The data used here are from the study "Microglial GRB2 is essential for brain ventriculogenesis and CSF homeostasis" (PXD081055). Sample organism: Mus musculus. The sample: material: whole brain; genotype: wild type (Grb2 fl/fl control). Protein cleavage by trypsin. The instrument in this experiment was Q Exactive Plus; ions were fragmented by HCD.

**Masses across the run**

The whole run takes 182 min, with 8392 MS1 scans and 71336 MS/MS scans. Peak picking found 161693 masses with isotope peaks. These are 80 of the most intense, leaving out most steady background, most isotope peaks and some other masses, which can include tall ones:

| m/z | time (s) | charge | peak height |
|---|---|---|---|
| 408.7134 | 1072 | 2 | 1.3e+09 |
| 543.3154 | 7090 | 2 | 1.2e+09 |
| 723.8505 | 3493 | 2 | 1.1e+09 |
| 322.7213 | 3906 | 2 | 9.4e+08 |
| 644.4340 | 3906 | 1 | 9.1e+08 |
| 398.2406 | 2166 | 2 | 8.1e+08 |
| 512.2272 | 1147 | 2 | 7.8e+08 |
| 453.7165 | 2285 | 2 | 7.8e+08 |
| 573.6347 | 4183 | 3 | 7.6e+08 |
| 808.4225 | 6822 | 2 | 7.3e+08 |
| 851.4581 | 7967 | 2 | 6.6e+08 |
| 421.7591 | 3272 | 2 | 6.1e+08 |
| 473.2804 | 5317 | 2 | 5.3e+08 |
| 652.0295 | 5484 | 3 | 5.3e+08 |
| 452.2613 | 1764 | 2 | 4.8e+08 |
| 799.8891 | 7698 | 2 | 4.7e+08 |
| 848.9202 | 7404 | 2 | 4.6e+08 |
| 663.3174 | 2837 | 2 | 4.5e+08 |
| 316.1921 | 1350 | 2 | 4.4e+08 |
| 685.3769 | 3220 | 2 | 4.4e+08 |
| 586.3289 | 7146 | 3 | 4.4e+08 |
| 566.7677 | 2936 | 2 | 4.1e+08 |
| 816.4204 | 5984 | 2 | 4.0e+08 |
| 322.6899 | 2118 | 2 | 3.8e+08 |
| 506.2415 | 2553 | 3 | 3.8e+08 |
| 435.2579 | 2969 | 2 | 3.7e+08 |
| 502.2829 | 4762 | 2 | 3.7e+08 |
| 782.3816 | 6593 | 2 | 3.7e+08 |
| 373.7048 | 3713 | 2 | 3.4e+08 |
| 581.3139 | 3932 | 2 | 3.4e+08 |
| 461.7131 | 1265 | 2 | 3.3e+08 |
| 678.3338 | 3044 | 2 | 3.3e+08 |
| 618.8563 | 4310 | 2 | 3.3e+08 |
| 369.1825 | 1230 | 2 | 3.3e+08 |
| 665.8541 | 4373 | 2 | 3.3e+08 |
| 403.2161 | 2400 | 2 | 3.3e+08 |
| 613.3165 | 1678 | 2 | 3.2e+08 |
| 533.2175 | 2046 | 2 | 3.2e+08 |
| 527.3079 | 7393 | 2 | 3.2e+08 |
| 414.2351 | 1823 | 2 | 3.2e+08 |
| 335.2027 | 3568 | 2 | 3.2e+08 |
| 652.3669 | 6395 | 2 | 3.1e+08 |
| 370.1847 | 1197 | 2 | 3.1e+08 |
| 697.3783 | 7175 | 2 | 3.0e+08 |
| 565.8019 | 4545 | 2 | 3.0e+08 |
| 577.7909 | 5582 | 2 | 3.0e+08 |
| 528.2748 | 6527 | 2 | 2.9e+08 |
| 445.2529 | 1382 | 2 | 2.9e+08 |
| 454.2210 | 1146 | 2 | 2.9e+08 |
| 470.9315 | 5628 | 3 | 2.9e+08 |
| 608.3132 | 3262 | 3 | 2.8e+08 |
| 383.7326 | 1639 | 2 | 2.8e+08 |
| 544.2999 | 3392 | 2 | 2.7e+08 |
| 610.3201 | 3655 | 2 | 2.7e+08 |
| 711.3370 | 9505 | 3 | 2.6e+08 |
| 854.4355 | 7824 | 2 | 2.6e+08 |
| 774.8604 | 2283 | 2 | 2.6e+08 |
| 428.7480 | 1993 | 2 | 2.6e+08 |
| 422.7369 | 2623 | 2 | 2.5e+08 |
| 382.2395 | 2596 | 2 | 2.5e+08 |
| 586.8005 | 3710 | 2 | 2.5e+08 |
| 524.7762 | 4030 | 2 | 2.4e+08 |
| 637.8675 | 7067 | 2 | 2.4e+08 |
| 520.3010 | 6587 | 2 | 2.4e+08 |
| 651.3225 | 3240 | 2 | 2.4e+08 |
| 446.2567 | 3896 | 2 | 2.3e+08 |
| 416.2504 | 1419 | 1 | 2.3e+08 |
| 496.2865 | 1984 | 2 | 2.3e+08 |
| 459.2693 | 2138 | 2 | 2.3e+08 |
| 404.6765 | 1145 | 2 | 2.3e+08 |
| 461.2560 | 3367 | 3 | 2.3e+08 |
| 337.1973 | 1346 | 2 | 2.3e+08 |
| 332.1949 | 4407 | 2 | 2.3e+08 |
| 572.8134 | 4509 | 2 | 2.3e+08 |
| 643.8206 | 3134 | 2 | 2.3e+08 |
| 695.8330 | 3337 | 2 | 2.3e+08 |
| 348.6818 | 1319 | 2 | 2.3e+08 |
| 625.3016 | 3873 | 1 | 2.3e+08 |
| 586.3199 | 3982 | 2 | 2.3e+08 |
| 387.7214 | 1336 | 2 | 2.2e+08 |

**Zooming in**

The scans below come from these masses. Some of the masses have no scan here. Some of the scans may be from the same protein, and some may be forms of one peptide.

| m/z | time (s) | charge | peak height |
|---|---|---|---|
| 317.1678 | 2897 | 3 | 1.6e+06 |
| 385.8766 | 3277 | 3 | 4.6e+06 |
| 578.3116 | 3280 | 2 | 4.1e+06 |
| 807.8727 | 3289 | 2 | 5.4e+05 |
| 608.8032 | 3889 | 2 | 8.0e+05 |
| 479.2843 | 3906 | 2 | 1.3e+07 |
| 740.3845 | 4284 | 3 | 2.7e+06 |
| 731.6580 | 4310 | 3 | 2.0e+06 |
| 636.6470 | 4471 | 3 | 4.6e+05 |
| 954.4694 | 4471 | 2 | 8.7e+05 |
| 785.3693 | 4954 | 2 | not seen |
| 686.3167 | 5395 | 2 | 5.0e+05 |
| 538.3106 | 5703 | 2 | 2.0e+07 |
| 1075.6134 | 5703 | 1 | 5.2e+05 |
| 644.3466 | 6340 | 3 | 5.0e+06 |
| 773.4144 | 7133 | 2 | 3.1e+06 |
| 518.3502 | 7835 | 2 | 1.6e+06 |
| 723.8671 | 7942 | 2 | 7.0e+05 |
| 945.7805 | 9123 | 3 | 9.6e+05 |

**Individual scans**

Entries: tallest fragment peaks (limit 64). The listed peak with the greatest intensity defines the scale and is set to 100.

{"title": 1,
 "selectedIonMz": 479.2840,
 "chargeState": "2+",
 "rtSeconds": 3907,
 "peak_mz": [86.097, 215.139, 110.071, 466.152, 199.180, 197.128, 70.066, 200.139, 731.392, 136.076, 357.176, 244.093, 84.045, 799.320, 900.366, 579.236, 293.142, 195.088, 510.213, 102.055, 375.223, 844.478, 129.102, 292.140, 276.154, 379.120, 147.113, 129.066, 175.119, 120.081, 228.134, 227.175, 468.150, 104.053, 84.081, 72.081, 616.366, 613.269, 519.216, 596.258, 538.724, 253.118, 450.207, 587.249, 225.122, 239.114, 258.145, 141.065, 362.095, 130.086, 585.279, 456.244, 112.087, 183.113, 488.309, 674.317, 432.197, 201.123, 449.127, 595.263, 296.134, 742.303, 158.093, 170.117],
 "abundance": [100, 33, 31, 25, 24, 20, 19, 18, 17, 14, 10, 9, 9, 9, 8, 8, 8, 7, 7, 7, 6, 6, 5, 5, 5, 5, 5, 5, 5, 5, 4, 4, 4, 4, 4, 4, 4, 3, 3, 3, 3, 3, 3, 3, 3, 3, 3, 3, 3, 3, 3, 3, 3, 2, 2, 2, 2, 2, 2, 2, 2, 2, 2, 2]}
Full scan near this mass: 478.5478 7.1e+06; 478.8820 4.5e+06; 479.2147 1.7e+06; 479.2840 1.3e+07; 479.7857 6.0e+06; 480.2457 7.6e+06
Sequence: LLDQIVEK
Reliability: secure
Source protein: Far upstream element-binding protein 1 (Fubp1, Q91WJ8)
Peak labels: {"Imm-V": 72.081, "Imm-E-H2O": 84.045, "Imm-K-NH3": 84.081, "Imm-L/I": 86.097, "Imm-E": 102.055, "y1-H2O": 129.102, "y1-NH3": 130.086, "y1": 147.113, "a2": 199.180, "b2": 227.175, "y2-H2O": 258.145, "y2": 276.154, "LDQ internal": 357.176, "y3": 375.223, "DQIV internal": 456.244, "y4": 488.309, "y5": 616.366, "y6": 731.392, "y7": 844.478}

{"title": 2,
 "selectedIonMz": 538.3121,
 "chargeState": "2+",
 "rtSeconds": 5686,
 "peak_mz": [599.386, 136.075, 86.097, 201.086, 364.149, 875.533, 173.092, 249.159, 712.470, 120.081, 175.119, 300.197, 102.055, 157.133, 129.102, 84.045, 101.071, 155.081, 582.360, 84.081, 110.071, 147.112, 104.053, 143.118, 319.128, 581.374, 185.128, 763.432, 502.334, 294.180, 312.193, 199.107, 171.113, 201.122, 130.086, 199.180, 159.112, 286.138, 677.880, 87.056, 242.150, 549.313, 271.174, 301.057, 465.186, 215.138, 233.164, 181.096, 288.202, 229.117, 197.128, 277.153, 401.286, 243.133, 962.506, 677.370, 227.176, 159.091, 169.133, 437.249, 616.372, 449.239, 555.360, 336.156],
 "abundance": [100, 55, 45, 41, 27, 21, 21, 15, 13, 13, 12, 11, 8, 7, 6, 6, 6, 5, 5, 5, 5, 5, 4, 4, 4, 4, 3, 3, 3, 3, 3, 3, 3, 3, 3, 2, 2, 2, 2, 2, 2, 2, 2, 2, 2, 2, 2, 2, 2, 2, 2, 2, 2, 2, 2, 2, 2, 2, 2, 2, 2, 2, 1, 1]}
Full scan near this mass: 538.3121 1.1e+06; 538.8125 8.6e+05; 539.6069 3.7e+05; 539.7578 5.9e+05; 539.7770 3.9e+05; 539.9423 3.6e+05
Sequence: AEYIPTIIR
Reliability: secure
Source protein: NMDA receptor synaptonuclear signaling and neuronal migration factor (Nsmf, Q99NF2)
Peak labels: {"Imm-E-H2O": 84.045, "Imm-L/I": 86.097, "Imm-E": 102.055, "Imm-Y": 136.075, "PT-CO internal": 171.113, "a2": 173.092, "y1": 175.119, "PT-H2O internal": 181.096, "TI-H2O internal": 197.128, "PT internal": 199.107, "II-CO internal": 199.180, "b2": 201.086, "TI internal": 215.138, "II internal": 227.176, "YI-CO internal": 249.159, "y2-NH3": 271.174, "YI internal": 277.153, "y2": 288.202, "IPT-H2O internal": 294.180, "y5 2+": 300.197, "IPT internal": 312.193, "a3": 336.156, "b3": 364.149, "y3": 401.286, "y4": 502.334, "y5-H2O": 581.374, "y5-NH3": 582.360, "y5": 599.386, "y6": 712.470, "y7": 875.533}

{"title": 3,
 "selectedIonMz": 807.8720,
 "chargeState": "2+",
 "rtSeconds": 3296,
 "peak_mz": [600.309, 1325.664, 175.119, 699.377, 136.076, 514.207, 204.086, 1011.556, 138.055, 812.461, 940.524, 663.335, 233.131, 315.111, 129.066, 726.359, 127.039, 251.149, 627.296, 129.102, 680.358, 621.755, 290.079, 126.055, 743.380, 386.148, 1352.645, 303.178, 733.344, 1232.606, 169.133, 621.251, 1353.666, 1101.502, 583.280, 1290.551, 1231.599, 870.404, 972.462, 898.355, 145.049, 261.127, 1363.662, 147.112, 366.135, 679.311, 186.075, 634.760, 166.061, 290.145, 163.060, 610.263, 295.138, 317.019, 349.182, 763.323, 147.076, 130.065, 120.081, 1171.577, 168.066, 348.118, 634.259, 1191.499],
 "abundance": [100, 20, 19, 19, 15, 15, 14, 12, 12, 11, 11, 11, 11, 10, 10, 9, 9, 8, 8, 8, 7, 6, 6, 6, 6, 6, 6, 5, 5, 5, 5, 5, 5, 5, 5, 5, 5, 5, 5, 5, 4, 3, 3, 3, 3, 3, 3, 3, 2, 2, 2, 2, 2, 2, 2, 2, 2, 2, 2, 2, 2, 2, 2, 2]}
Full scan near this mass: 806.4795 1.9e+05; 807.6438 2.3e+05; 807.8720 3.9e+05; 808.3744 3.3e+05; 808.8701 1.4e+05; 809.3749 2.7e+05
Sequence: EC(cam)PGC(cam)AQLVPGPSSR
Reliability: secure
Source protein: NMDA receptor synaptonuclear signaling and neuronal migration factor (Nsmf, Q99NF2)
Peak labels: {"y1": 175.119, "b2": 290.079, "C(cam)PG internal": 315.111, "y3": 349.182, "PGC(cam)A internal": 386.148, "PGC(cam)AQ internal": 514.207, "y6-NH3": 583.280, "y6": 600.309, "y13 2+": 663.335, "y7": 699.377, "y8": 812.461, "b8-H2O": 898.355, "y9": 940.524, "y10": 1011.556, "y11": 1171.577, "y13": 1325.664}

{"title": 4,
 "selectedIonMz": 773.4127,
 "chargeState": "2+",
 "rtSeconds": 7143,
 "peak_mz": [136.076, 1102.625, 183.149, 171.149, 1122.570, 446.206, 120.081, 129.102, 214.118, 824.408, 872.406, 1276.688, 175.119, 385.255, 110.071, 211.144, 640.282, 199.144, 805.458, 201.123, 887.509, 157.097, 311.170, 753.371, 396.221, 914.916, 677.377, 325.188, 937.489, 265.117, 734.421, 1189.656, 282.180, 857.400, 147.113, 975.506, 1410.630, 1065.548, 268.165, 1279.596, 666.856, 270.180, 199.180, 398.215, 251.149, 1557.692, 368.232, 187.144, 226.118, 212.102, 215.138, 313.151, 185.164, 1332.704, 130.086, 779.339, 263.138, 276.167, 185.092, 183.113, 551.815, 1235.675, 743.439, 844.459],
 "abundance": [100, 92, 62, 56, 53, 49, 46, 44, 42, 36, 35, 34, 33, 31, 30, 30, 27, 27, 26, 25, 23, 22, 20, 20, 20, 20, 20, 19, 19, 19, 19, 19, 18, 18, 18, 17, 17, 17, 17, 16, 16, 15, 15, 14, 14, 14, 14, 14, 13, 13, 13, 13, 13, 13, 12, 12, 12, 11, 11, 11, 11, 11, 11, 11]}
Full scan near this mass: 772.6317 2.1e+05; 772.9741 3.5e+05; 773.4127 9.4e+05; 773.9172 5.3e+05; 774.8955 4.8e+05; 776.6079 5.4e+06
Sequence: VNPLGGAIALGHPLGC(cam)
Reliability: secure
Source protein: 3-ketoacyl-CoA thiolase A, peroxisomal (Acaa1a, Q921H8) (or a close relative)
Peak labels: {"Imm-H": 110.071, "b2": 214.118, "PLG internal": 268.165, "b3": 311.170, "NPL internal": 325.188, "PLGGA internal": 396.221, "y4": 446.206, "y6": 640.282, "y14 2+": 666.856, "y7": 753.371, "y8": 824.408, "y9": 937.489, "y11": 1065.548, "y12": 1122.570, "y14": 1332.704}

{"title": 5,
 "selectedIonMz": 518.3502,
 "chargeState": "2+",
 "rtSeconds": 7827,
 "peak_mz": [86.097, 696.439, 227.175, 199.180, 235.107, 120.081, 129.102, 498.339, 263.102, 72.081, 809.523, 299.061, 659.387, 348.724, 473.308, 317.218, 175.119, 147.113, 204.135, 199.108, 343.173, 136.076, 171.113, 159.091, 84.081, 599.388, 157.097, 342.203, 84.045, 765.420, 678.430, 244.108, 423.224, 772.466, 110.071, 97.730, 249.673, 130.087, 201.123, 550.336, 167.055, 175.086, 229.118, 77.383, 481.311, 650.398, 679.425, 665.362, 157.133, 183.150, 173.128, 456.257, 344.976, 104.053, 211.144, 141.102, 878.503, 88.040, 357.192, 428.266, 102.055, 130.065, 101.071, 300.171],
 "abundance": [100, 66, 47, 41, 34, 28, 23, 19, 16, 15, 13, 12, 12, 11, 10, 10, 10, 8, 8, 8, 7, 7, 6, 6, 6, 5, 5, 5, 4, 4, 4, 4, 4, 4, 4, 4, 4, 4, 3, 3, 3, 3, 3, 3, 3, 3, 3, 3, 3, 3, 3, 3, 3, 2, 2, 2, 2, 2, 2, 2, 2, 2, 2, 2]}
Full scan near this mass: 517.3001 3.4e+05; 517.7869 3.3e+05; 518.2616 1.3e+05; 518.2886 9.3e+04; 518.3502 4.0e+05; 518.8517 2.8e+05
Sequence: LLLPTPLLR
Reliability: secure
Source protein: Isoform 2 of Phospholipid phosphatase-related protein type 2 (Plppr2, Q8VCY8-2) (or a close relative)
Peak labels: {"Imm-L/I": 86.097, "PT-CO internal": 171.113, "y1": 175.119, "LP-CO internal": 183.150, "PT internal": 199.108, "a2": 199.180, "LP internal": 211.144, "b2": 227.175, "y4 2+": 249.673, "y6 2+": 348.724, "y4-NH3": 481.311, "y4": 498.339, "y5": 599.388, "y6-H2O": 678.430, "y6": 696.439, "y7": 809.523}
Further peaks fit a co-eluting peptide: DFIWGVIGK [z=2] - y1 147.113, y2 204.135, b2 263.102, y3 317.218, y5 473.308, y6 659.387, y7 772.466

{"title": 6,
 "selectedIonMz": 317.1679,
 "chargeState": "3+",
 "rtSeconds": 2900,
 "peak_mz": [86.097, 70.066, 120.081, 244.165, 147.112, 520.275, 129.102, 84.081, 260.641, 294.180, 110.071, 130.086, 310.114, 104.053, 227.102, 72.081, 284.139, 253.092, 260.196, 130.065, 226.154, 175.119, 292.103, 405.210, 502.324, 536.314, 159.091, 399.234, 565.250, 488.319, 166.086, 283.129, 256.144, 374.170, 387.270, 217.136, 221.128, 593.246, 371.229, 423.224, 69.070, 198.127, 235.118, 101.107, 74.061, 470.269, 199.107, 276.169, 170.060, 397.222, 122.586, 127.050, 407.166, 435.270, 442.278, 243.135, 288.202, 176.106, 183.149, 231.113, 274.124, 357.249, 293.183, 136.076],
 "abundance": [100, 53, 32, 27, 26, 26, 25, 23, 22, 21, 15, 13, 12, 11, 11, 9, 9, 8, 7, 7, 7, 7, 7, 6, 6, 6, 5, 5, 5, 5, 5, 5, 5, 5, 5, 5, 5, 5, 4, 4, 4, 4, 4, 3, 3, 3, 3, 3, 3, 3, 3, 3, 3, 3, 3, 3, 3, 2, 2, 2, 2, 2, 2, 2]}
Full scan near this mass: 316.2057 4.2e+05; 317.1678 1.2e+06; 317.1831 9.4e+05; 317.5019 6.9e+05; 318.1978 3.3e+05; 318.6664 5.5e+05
Sequence: GDHPWIPK
Reliability: probable
Source protein: Microtubule-associated protein 6 (Map6, Q7TSJ2)
Peak labels: {"Imm-P": 70.066, "y1 2+": 74.061, "Imm-K-NH3": 84.081, "Imm-L/I": 86.097, "Imm-K": 101.107, "Imm-H": 110.071, "y2 2+": 122.586, "y1-H2O": 129.102, "y1-NH3": 130.086, "y1": 147.112, "Imm-W": 159.091, "y2-H2O": 226.154, "HP internal": 235.118, "y2": 244.165, "DH internal": 253.092, "PW-CO internal": 256.144, "PW internal": 284.139, "b3-H2O": 292.103, "b3": 310.114, "y3": 357.249, "PWI internal": 397.222, "b4": 407.166, "a5": 565.250, "b5": 593.246}

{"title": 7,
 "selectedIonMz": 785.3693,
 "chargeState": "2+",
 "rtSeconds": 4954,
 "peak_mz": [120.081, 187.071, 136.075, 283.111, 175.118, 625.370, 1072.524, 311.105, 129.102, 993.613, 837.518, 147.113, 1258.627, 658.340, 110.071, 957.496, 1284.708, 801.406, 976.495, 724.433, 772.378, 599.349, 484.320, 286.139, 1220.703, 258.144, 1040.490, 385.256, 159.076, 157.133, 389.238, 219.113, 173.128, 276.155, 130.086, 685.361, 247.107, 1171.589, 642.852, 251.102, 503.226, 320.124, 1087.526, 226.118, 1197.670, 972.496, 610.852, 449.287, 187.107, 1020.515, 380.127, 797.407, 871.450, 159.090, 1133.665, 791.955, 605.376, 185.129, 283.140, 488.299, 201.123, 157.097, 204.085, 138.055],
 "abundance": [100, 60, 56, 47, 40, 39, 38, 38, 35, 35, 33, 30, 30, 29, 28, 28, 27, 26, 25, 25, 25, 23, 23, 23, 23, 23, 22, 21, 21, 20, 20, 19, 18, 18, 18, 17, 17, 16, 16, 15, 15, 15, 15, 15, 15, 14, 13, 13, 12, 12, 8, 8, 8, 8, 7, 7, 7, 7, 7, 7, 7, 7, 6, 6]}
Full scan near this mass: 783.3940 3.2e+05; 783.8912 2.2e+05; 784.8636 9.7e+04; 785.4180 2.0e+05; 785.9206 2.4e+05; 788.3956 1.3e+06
Sequence: M(ox)YSVDGVSDDVPIR as its M+1 isotope
Reliability: secure
Source protein: NMDA receptor synaptonuclear signaling and neuronal migration factor (Nsmf, Q99NF2)
Peak labels: {"Imm-Y": 136.075, "y1": 175.118, "b2-CH4SO": 247.107, "a2": 283.111, "b2": 311.105, "b3-H2O": 380.127, "y3": 385.256, "y4": 484.320, "y5": 599.349, "y7": 801.406, "y9": 957.496, "y10": 1072.524, "y11": 1171.589, "y12": 1258.627}

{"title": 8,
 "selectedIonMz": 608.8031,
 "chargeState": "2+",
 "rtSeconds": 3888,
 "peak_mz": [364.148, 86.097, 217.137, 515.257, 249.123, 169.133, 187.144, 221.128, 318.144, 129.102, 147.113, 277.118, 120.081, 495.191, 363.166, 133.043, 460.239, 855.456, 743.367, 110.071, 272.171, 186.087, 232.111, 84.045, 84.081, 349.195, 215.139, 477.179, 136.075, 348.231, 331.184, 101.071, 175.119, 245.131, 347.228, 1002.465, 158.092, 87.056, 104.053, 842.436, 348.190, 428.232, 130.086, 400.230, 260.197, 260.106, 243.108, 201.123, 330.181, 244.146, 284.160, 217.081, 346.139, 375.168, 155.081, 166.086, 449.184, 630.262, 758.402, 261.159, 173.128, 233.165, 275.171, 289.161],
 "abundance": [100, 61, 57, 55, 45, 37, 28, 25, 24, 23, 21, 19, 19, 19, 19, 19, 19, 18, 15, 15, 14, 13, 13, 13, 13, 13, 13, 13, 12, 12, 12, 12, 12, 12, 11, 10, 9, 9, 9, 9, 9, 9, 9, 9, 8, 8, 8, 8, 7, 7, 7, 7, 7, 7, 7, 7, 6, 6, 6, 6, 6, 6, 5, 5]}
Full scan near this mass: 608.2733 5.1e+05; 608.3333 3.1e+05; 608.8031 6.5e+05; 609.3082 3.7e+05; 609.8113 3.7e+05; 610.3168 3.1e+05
Sequence: TLC(cam)VIDPENR
Reliability: secure
Source protein: Phosphodiesterase (Pde4b, B1AWC9)
Peak labels: {"Imm-E-H2O": 84.045, "Imm-L/I": 86.097, "Imm-N": 87.056, "Imm-C(cam)": 133.043, "y1-NH3": 158.092, "y1": 175.119, "a2": 187.144, "b2": 215.139, "y2": 289.161, "b3": 375.168, "y4": 515.257, "y6": 743.367, "y7": 842.436, "y8": 1002.465}

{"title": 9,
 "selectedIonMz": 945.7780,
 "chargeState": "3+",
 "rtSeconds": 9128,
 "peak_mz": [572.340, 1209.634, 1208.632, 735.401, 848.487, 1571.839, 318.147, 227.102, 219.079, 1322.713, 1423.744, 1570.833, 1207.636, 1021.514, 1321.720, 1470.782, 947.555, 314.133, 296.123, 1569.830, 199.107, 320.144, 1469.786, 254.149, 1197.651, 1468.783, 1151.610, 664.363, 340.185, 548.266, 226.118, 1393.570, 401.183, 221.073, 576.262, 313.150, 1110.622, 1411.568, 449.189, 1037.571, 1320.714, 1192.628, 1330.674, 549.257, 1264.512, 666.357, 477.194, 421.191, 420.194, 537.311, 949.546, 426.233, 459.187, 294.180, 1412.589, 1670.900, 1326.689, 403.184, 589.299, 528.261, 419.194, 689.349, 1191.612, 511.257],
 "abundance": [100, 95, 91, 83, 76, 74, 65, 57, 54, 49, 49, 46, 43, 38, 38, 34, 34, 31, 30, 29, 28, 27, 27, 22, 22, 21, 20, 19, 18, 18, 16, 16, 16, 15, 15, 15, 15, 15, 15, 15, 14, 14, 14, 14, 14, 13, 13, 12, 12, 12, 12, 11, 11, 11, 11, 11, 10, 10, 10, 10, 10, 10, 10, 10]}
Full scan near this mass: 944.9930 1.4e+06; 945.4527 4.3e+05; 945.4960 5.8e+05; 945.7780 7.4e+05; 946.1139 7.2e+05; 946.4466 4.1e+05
Sequence: TSPELSESC(cam)SWFPESYVIYPTNLK as its M+1 isotope
Reliability: probable
Source protein: Tubulin--tyrosine ligase (Ttl, P38585)
Peak labels: {"SPE-H2O internal": 296.123, "PTN internal": 313.150, "SPE internal": 314.133, "PEL internal": 340.185, "PTNL internal": 426.233, "PESY internal": 477.194, "b5": 528.261, "y5": 572.340, "PESYV internal": 576.262, "PESYVI internal": 689.349, "y6": 735.401, "y7": 848.487, "y8": 947.555, "y9": 1110.622, "y10": 1197.651, "b11": 1264.512, "y11": 1326.689, "b12-H2O": 1393.570, "b12": 1411.568, "y12": 1423.744}

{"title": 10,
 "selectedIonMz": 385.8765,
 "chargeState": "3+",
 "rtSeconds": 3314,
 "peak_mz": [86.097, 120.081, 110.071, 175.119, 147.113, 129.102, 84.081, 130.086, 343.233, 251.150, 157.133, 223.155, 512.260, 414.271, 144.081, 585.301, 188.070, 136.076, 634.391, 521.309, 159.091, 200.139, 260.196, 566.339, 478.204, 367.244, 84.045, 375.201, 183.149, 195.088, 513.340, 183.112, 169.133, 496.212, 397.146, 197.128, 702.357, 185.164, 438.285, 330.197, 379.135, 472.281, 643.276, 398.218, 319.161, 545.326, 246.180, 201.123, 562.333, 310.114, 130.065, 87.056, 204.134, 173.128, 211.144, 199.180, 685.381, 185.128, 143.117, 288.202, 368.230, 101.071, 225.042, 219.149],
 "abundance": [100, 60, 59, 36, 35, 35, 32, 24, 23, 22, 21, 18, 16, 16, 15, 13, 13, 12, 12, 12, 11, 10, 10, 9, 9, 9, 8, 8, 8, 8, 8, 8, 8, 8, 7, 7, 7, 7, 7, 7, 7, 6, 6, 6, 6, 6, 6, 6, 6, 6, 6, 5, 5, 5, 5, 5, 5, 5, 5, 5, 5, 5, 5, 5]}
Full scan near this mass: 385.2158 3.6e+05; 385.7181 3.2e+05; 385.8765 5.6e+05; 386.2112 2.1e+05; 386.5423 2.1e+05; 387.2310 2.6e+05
Sequence: GHDSVFVAPVK
Reliability: secure
Source protein: Microtubule-associated protein 6 (Map6, Q7TSJ2)
Peak labels: {"Imm-K-NH3": 84.081, "Imm-H": 110.071, "Imm-F": 120.081, "y1-H2O": 129.102, "y1-NH3": 130.086, "y1": 147.113, "b2": 195.088, "y2": 246.180, "b3": 310.114, "y3": 343.233, "b4-H2O": 379.135, "b4": 397.146, "y4": 414.271, "b5-H2O": 478.204, "b5": 496.212, "y5": 513.340, "b6": 643.276}

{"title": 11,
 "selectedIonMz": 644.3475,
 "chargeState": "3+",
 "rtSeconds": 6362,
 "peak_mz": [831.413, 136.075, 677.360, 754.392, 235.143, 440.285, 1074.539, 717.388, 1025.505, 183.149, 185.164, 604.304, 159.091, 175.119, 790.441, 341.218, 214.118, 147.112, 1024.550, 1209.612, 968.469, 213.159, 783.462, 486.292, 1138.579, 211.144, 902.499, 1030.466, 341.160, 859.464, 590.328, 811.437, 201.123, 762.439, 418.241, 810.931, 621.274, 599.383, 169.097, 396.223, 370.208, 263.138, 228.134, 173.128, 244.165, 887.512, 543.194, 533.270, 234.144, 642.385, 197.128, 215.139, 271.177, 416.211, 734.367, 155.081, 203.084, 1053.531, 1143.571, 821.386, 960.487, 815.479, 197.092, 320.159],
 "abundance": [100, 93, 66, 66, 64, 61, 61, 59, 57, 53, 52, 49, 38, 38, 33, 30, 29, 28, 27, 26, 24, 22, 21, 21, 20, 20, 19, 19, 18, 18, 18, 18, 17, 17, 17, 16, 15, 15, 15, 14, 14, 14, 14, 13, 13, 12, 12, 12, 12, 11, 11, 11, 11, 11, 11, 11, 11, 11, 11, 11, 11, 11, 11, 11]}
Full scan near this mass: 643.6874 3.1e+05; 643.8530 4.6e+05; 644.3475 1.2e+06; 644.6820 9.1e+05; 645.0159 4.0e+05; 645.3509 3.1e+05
Relative to scan 4, the neutral mass is about 385.21 Da heavier. Shared peaks include scan 4's b2. Shifted by that mass, divided by the ion's charge: that scan's y4 to 831.413 (y8 here), y6 to 1025.505 (y10 here), y7 to 1138.579 (y11 here), y8 to 1209.612 (y12 here), y14 2+ to 859.464 (y18 2+ here).
Sequence: VNPLGGAIALGHPLGC(cam)TGAR
Reliability: secure
Source protein: 3-ketoacyl-CoA thiolase A, peroxisomal (Acaa1a, Q921H8) (or a close relative)
Peak labels: {"y1": 175.119, "b2-NH3": 197.092, "b2": 214.118, "LGG internal": 228.134, "PLGGA internal": 396.223, "y8 2+": 416.211, "b13-H2O 2+": 590.328, "y6": 621.274, "y7": 734.367, "y16 2+": 754.392, "y17 2+": 810.931, "y17 2+ isotope": 811.437, "y8": 831.413, "y18 2+": 859.464, "y9": 968.469, "y10": 1025.505, "y11": 1138.579, "y12": 1209.612}

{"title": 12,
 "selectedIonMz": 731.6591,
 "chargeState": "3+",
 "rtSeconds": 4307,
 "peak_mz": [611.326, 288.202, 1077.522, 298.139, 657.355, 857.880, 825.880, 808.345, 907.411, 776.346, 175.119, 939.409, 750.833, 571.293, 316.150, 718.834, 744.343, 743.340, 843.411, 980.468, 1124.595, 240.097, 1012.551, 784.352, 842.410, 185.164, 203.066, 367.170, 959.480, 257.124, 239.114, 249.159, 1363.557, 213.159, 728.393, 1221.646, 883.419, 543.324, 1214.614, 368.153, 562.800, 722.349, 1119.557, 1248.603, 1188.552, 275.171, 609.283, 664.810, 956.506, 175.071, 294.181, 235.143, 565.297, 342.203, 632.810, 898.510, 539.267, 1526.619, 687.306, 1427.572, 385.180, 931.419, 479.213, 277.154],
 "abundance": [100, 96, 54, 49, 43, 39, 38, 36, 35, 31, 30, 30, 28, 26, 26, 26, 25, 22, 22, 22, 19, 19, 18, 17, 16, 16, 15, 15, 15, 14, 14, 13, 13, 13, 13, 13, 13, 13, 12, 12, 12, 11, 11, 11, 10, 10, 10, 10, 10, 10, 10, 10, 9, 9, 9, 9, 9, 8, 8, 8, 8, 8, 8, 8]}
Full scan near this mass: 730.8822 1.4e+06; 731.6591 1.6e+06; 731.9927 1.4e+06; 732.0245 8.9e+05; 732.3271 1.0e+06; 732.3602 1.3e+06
Sequence: no reliable match

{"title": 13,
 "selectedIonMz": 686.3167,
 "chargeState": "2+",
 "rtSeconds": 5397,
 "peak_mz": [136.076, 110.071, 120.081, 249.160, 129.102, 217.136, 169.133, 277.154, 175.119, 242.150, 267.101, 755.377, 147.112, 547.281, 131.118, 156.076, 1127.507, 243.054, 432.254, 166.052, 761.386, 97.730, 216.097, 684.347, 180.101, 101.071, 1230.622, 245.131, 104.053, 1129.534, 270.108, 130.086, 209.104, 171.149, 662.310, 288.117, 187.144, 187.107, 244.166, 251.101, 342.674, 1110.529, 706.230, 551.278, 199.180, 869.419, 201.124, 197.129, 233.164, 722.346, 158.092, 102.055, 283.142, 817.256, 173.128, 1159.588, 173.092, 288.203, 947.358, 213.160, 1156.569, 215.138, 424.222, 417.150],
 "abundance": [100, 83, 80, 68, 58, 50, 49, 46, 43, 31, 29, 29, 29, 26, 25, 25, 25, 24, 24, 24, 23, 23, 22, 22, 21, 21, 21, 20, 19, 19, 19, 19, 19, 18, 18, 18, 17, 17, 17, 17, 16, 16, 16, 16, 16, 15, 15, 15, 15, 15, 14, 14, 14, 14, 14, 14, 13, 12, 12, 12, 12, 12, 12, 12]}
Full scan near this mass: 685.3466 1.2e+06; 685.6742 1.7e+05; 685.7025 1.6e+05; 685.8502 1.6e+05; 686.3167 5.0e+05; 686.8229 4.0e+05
Sequence: IMEEFFQQGDK
Reliability: probable
Source protein: Phosphodiesterase (Pde4b, B1AWC9)
Peak labels: {"Imm-Q": 101.071, "Imm-E": 102.055, "Imm-M": 104.053, "Imm-F": 120.081, "y1-H2O": 129.102, "y1-NH3": 130.086, "y1": 147.112, "a2": 217.136, "b2": 245.131, "y6": 722.346, "y7": 869.419, "y9": 1127.507}

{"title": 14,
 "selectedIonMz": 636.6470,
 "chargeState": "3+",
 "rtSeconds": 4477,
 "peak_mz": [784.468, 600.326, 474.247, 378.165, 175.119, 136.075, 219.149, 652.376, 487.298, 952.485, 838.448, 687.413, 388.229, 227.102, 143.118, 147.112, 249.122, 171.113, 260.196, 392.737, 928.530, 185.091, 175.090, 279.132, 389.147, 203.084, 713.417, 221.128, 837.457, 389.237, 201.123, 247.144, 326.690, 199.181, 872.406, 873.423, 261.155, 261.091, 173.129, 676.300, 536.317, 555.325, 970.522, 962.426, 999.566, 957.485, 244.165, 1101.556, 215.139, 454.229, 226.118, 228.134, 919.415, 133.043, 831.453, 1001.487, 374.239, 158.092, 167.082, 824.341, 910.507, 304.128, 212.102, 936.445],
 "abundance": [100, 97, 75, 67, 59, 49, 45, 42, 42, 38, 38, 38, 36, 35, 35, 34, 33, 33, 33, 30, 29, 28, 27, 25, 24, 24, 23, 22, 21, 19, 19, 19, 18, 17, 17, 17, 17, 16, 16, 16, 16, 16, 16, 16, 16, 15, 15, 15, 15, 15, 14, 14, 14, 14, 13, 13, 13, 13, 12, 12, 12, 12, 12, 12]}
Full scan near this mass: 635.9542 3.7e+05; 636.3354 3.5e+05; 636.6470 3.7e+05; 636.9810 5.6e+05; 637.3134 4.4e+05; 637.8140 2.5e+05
Sequence: FVTDQSAC(cam)AGSPSLVAAAR
Reliability: probable
Source protein: Isoform 2 of Phospholipid phosphatase-related protein type 2 (Plppr2, Q8VCY8-2) (or a close relative)
Peak labels: {"Imm-C(cam)": 133.043, "y1-NH3": 158.092, "y1": 175.119, "a2": 219.149, "b2": 247.144, "y4": 388.229, "y8 2+": 392.737, "y5": 487.298, "y7": 687.413, "y8": 784.468, "y10-H2O": 910.507, "y11": 999.566}

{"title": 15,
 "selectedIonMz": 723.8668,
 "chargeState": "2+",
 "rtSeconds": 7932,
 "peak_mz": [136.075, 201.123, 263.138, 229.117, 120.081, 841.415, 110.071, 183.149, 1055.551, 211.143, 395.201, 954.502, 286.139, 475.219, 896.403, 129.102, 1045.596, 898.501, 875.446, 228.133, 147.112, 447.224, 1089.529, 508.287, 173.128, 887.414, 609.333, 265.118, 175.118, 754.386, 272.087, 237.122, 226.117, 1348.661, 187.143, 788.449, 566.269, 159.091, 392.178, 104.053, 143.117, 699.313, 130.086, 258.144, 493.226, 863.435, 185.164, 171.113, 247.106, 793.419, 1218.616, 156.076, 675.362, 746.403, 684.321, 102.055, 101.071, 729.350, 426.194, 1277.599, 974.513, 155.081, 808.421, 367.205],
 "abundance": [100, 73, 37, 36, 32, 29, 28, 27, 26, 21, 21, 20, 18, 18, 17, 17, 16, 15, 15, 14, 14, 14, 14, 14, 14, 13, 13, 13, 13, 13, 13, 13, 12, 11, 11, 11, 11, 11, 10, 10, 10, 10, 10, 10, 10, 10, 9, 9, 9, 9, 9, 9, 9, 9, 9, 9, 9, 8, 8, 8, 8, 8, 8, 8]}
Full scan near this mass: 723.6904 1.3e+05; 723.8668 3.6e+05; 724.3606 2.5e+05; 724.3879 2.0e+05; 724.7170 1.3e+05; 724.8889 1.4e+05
Sequence: DLYTLSGLHPSPF
Reliability: secure
Source protein: Isoform 2 of Phospholipid phosphatase-related protein type 2 (Plppr2, Q8VCY8-2) (or a close relative)
Peak labels: {"Imm-H": 110.071, "Imm-F": 120.081, "Imm-Y": 136.075, "GL-CO internal": 143.117, "GL internal": 171.113, "a2": 201.123, "b2": 229.117, "YT-CO internal": 237.122, "YT-H2O internal": 247.106, "LSG internal": 258.144, "y2": 263.138, "YT internal": 265.118, "b3": 392.178, "SGLH internal": 395.201, "y4": 447.224, "b4-H2O": 475.219, "b4": 493.226, "y5-H2O": 566.269, "y7": 754.386, "y8": 841.415, "b8": 863.435, "y9": 954.502, "y10": 1055.551, "y11": 1218.616}

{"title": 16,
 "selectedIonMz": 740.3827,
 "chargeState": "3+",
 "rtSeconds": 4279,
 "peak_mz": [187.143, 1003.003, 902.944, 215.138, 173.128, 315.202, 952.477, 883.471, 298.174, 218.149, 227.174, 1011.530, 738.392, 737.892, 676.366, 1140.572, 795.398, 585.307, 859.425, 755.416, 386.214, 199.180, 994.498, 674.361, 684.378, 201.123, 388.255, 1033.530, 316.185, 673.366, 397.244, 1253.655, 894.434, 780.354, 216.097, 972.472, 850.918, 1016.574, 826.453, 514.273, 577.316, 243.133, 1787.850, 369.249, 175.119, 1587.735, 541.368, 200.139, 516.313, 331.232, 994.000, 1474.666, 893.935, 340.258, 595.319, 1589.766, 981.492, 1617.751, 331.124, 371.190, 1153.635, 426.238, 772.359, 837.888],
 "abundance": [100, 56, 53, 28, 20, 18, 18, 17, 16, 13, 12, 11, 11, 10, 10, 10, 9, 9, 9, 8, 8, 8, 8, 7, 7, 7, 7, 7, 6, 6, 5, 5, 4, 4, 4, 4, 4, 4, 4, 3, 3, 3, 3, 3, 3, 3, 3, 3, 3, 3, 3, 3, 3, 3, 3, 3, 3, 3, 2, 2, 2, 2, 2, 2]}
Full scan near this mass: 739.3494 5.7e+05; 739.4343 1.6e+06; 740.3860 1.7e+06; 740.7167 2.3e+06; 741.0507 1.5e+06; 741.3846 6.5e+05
Sequence: TITVSQDEGVRPSTTMQGLAK
Reliability: secure
Source protein: 3-ketoacyl-CoA thiolase A, peroxisomal (Acaa1a, Q921H8) (or a close relative)
Peak labels: {"a2": 187.143, "y2-H2O": 200.139, "y2-NH3": 201.123, "b2": 215.138, "SQ internal": 216.097, "y2": 218.149, "b3-H2O": 298.174, "b3": 316.185, "SQD internal": 331.124, "y3": 331.232, "y4": 388.255, "b4-H2O": 397.244, "y5": 516.313, "y11 2+": 595.319, "y13 2+": 673.366, "y14 2+": 737.892, "y14 2+ isotope": 738.392, "y15 2+": 795.398, "y16-NH3 2+": 850.918, "y16 2+": 859.425, "y17-H2O 2+": 893.935, "y17-NH3 2+": 894.434, "y17 2+": 902.944, "y18 2+": 952.477, "y19-H2O 2+": 994.000, "y19 2+": 1003.003, "y10": 1033.530, "y17-NH3": 1787.850}

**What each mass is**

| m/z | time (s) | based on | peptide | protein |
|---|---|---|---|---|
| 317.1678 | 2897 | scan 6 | GDHPWIPK | Map6 |
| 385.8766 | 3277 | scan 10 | GHDSVFVAPVK | Map6 |
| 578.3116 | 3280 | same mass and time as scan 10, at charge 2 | GHDSVFVAPVK | Map6 |
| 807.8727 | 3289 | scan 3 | EC(cam)PGC(cam)AQLVPGPSSR | Nsmf |
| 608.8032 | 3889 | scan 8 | TLC(cam)VIDPENR | Pde4b |
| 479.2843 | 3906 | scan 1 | LLDQIVEK | Fubp1 |
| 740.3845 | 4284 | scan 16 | TITVSQDEGVRPSTTMQGLAK | Acaa1a (or a close relative) |
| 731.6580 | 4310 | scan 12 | unlabelled | - |
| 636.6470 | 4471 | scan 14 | FVTDQSAC(cam)AGSPSLVAAAR | Plppr2 (or a close relative) |
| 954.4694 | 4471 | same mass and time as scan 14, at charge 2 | FVTDQSAC(cam)AGSPSLVAAAR | Plppr2 (or a close relative) |
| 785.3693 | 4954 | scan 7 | M(ox)YSVDGVSDDVPIR as its M+1 isotope | Nsmf |
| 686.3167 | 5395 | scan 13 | IMEEFFQQGDK | Pde4b |
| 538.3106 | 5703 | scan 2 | AEYIPTIIR | Nsmf |
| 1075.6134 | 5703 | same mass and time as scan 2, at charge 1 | AEYIPTIIR | Nsmf |
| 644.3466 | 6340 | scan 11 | VNPLGGAIALGHPLGC(cam)TGAR | Acaa1a (or a close relative) |
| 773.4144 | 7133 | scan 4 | VNPLGGAIALGHPLGC(cam) | Acaa1a (or a close relative) |
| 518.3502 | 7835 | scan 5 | LLLPTPLLR | Plppr2 (or a close relative) |
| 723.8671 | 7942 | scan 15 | DLYTLSGLHPSPF | Plppr2 (or a close relative) |
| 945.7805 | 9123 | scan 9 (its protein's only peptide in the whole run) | TSPELSESC(cam)SWFPESYVIYPTNLK as its M+1 isotope | Ttl (rests on one peptide) |

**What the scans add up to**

- Scans 2, 3 and 7: 3 peptides of NMDA receptor synaptonuclear signaling and neuronal migration factor (Nsmf, Q99NF2). These scans cover residues 168-182, 204-217 and 360-368 of its 532 residues.
- Scans 4, 11 and 16: 3 peptides of 3-ketoacyl-CoA thiolase A, peroxisomal (Acaa1a, Q921H8). These scans cover residues 239-259 and 366-385 of its 424 residues. Each could also come from a close relative.
- Scans 5, 14 and 15: 3 peptides of Isoform 2 of Phospholipid phosphatase-related protein type 2 (Plppr2, Q8VCY8-2). These scans cover residues 184-202 and 414-435 of its 452 residues. Each could also come from a close relative.
- Scans 6 and 10: 2 peptides of Microtubule-associated protein 6 (Map6, Q7TSJ2). These scans cover residues 167-174 and 786-796 of its 906 residues.
- Scans 8 and 13: 2 peptides of Phosphodiesterase (Pde4b, B1AWC9). These scans cover residues 582-592 and 707-716 of its 736 residues.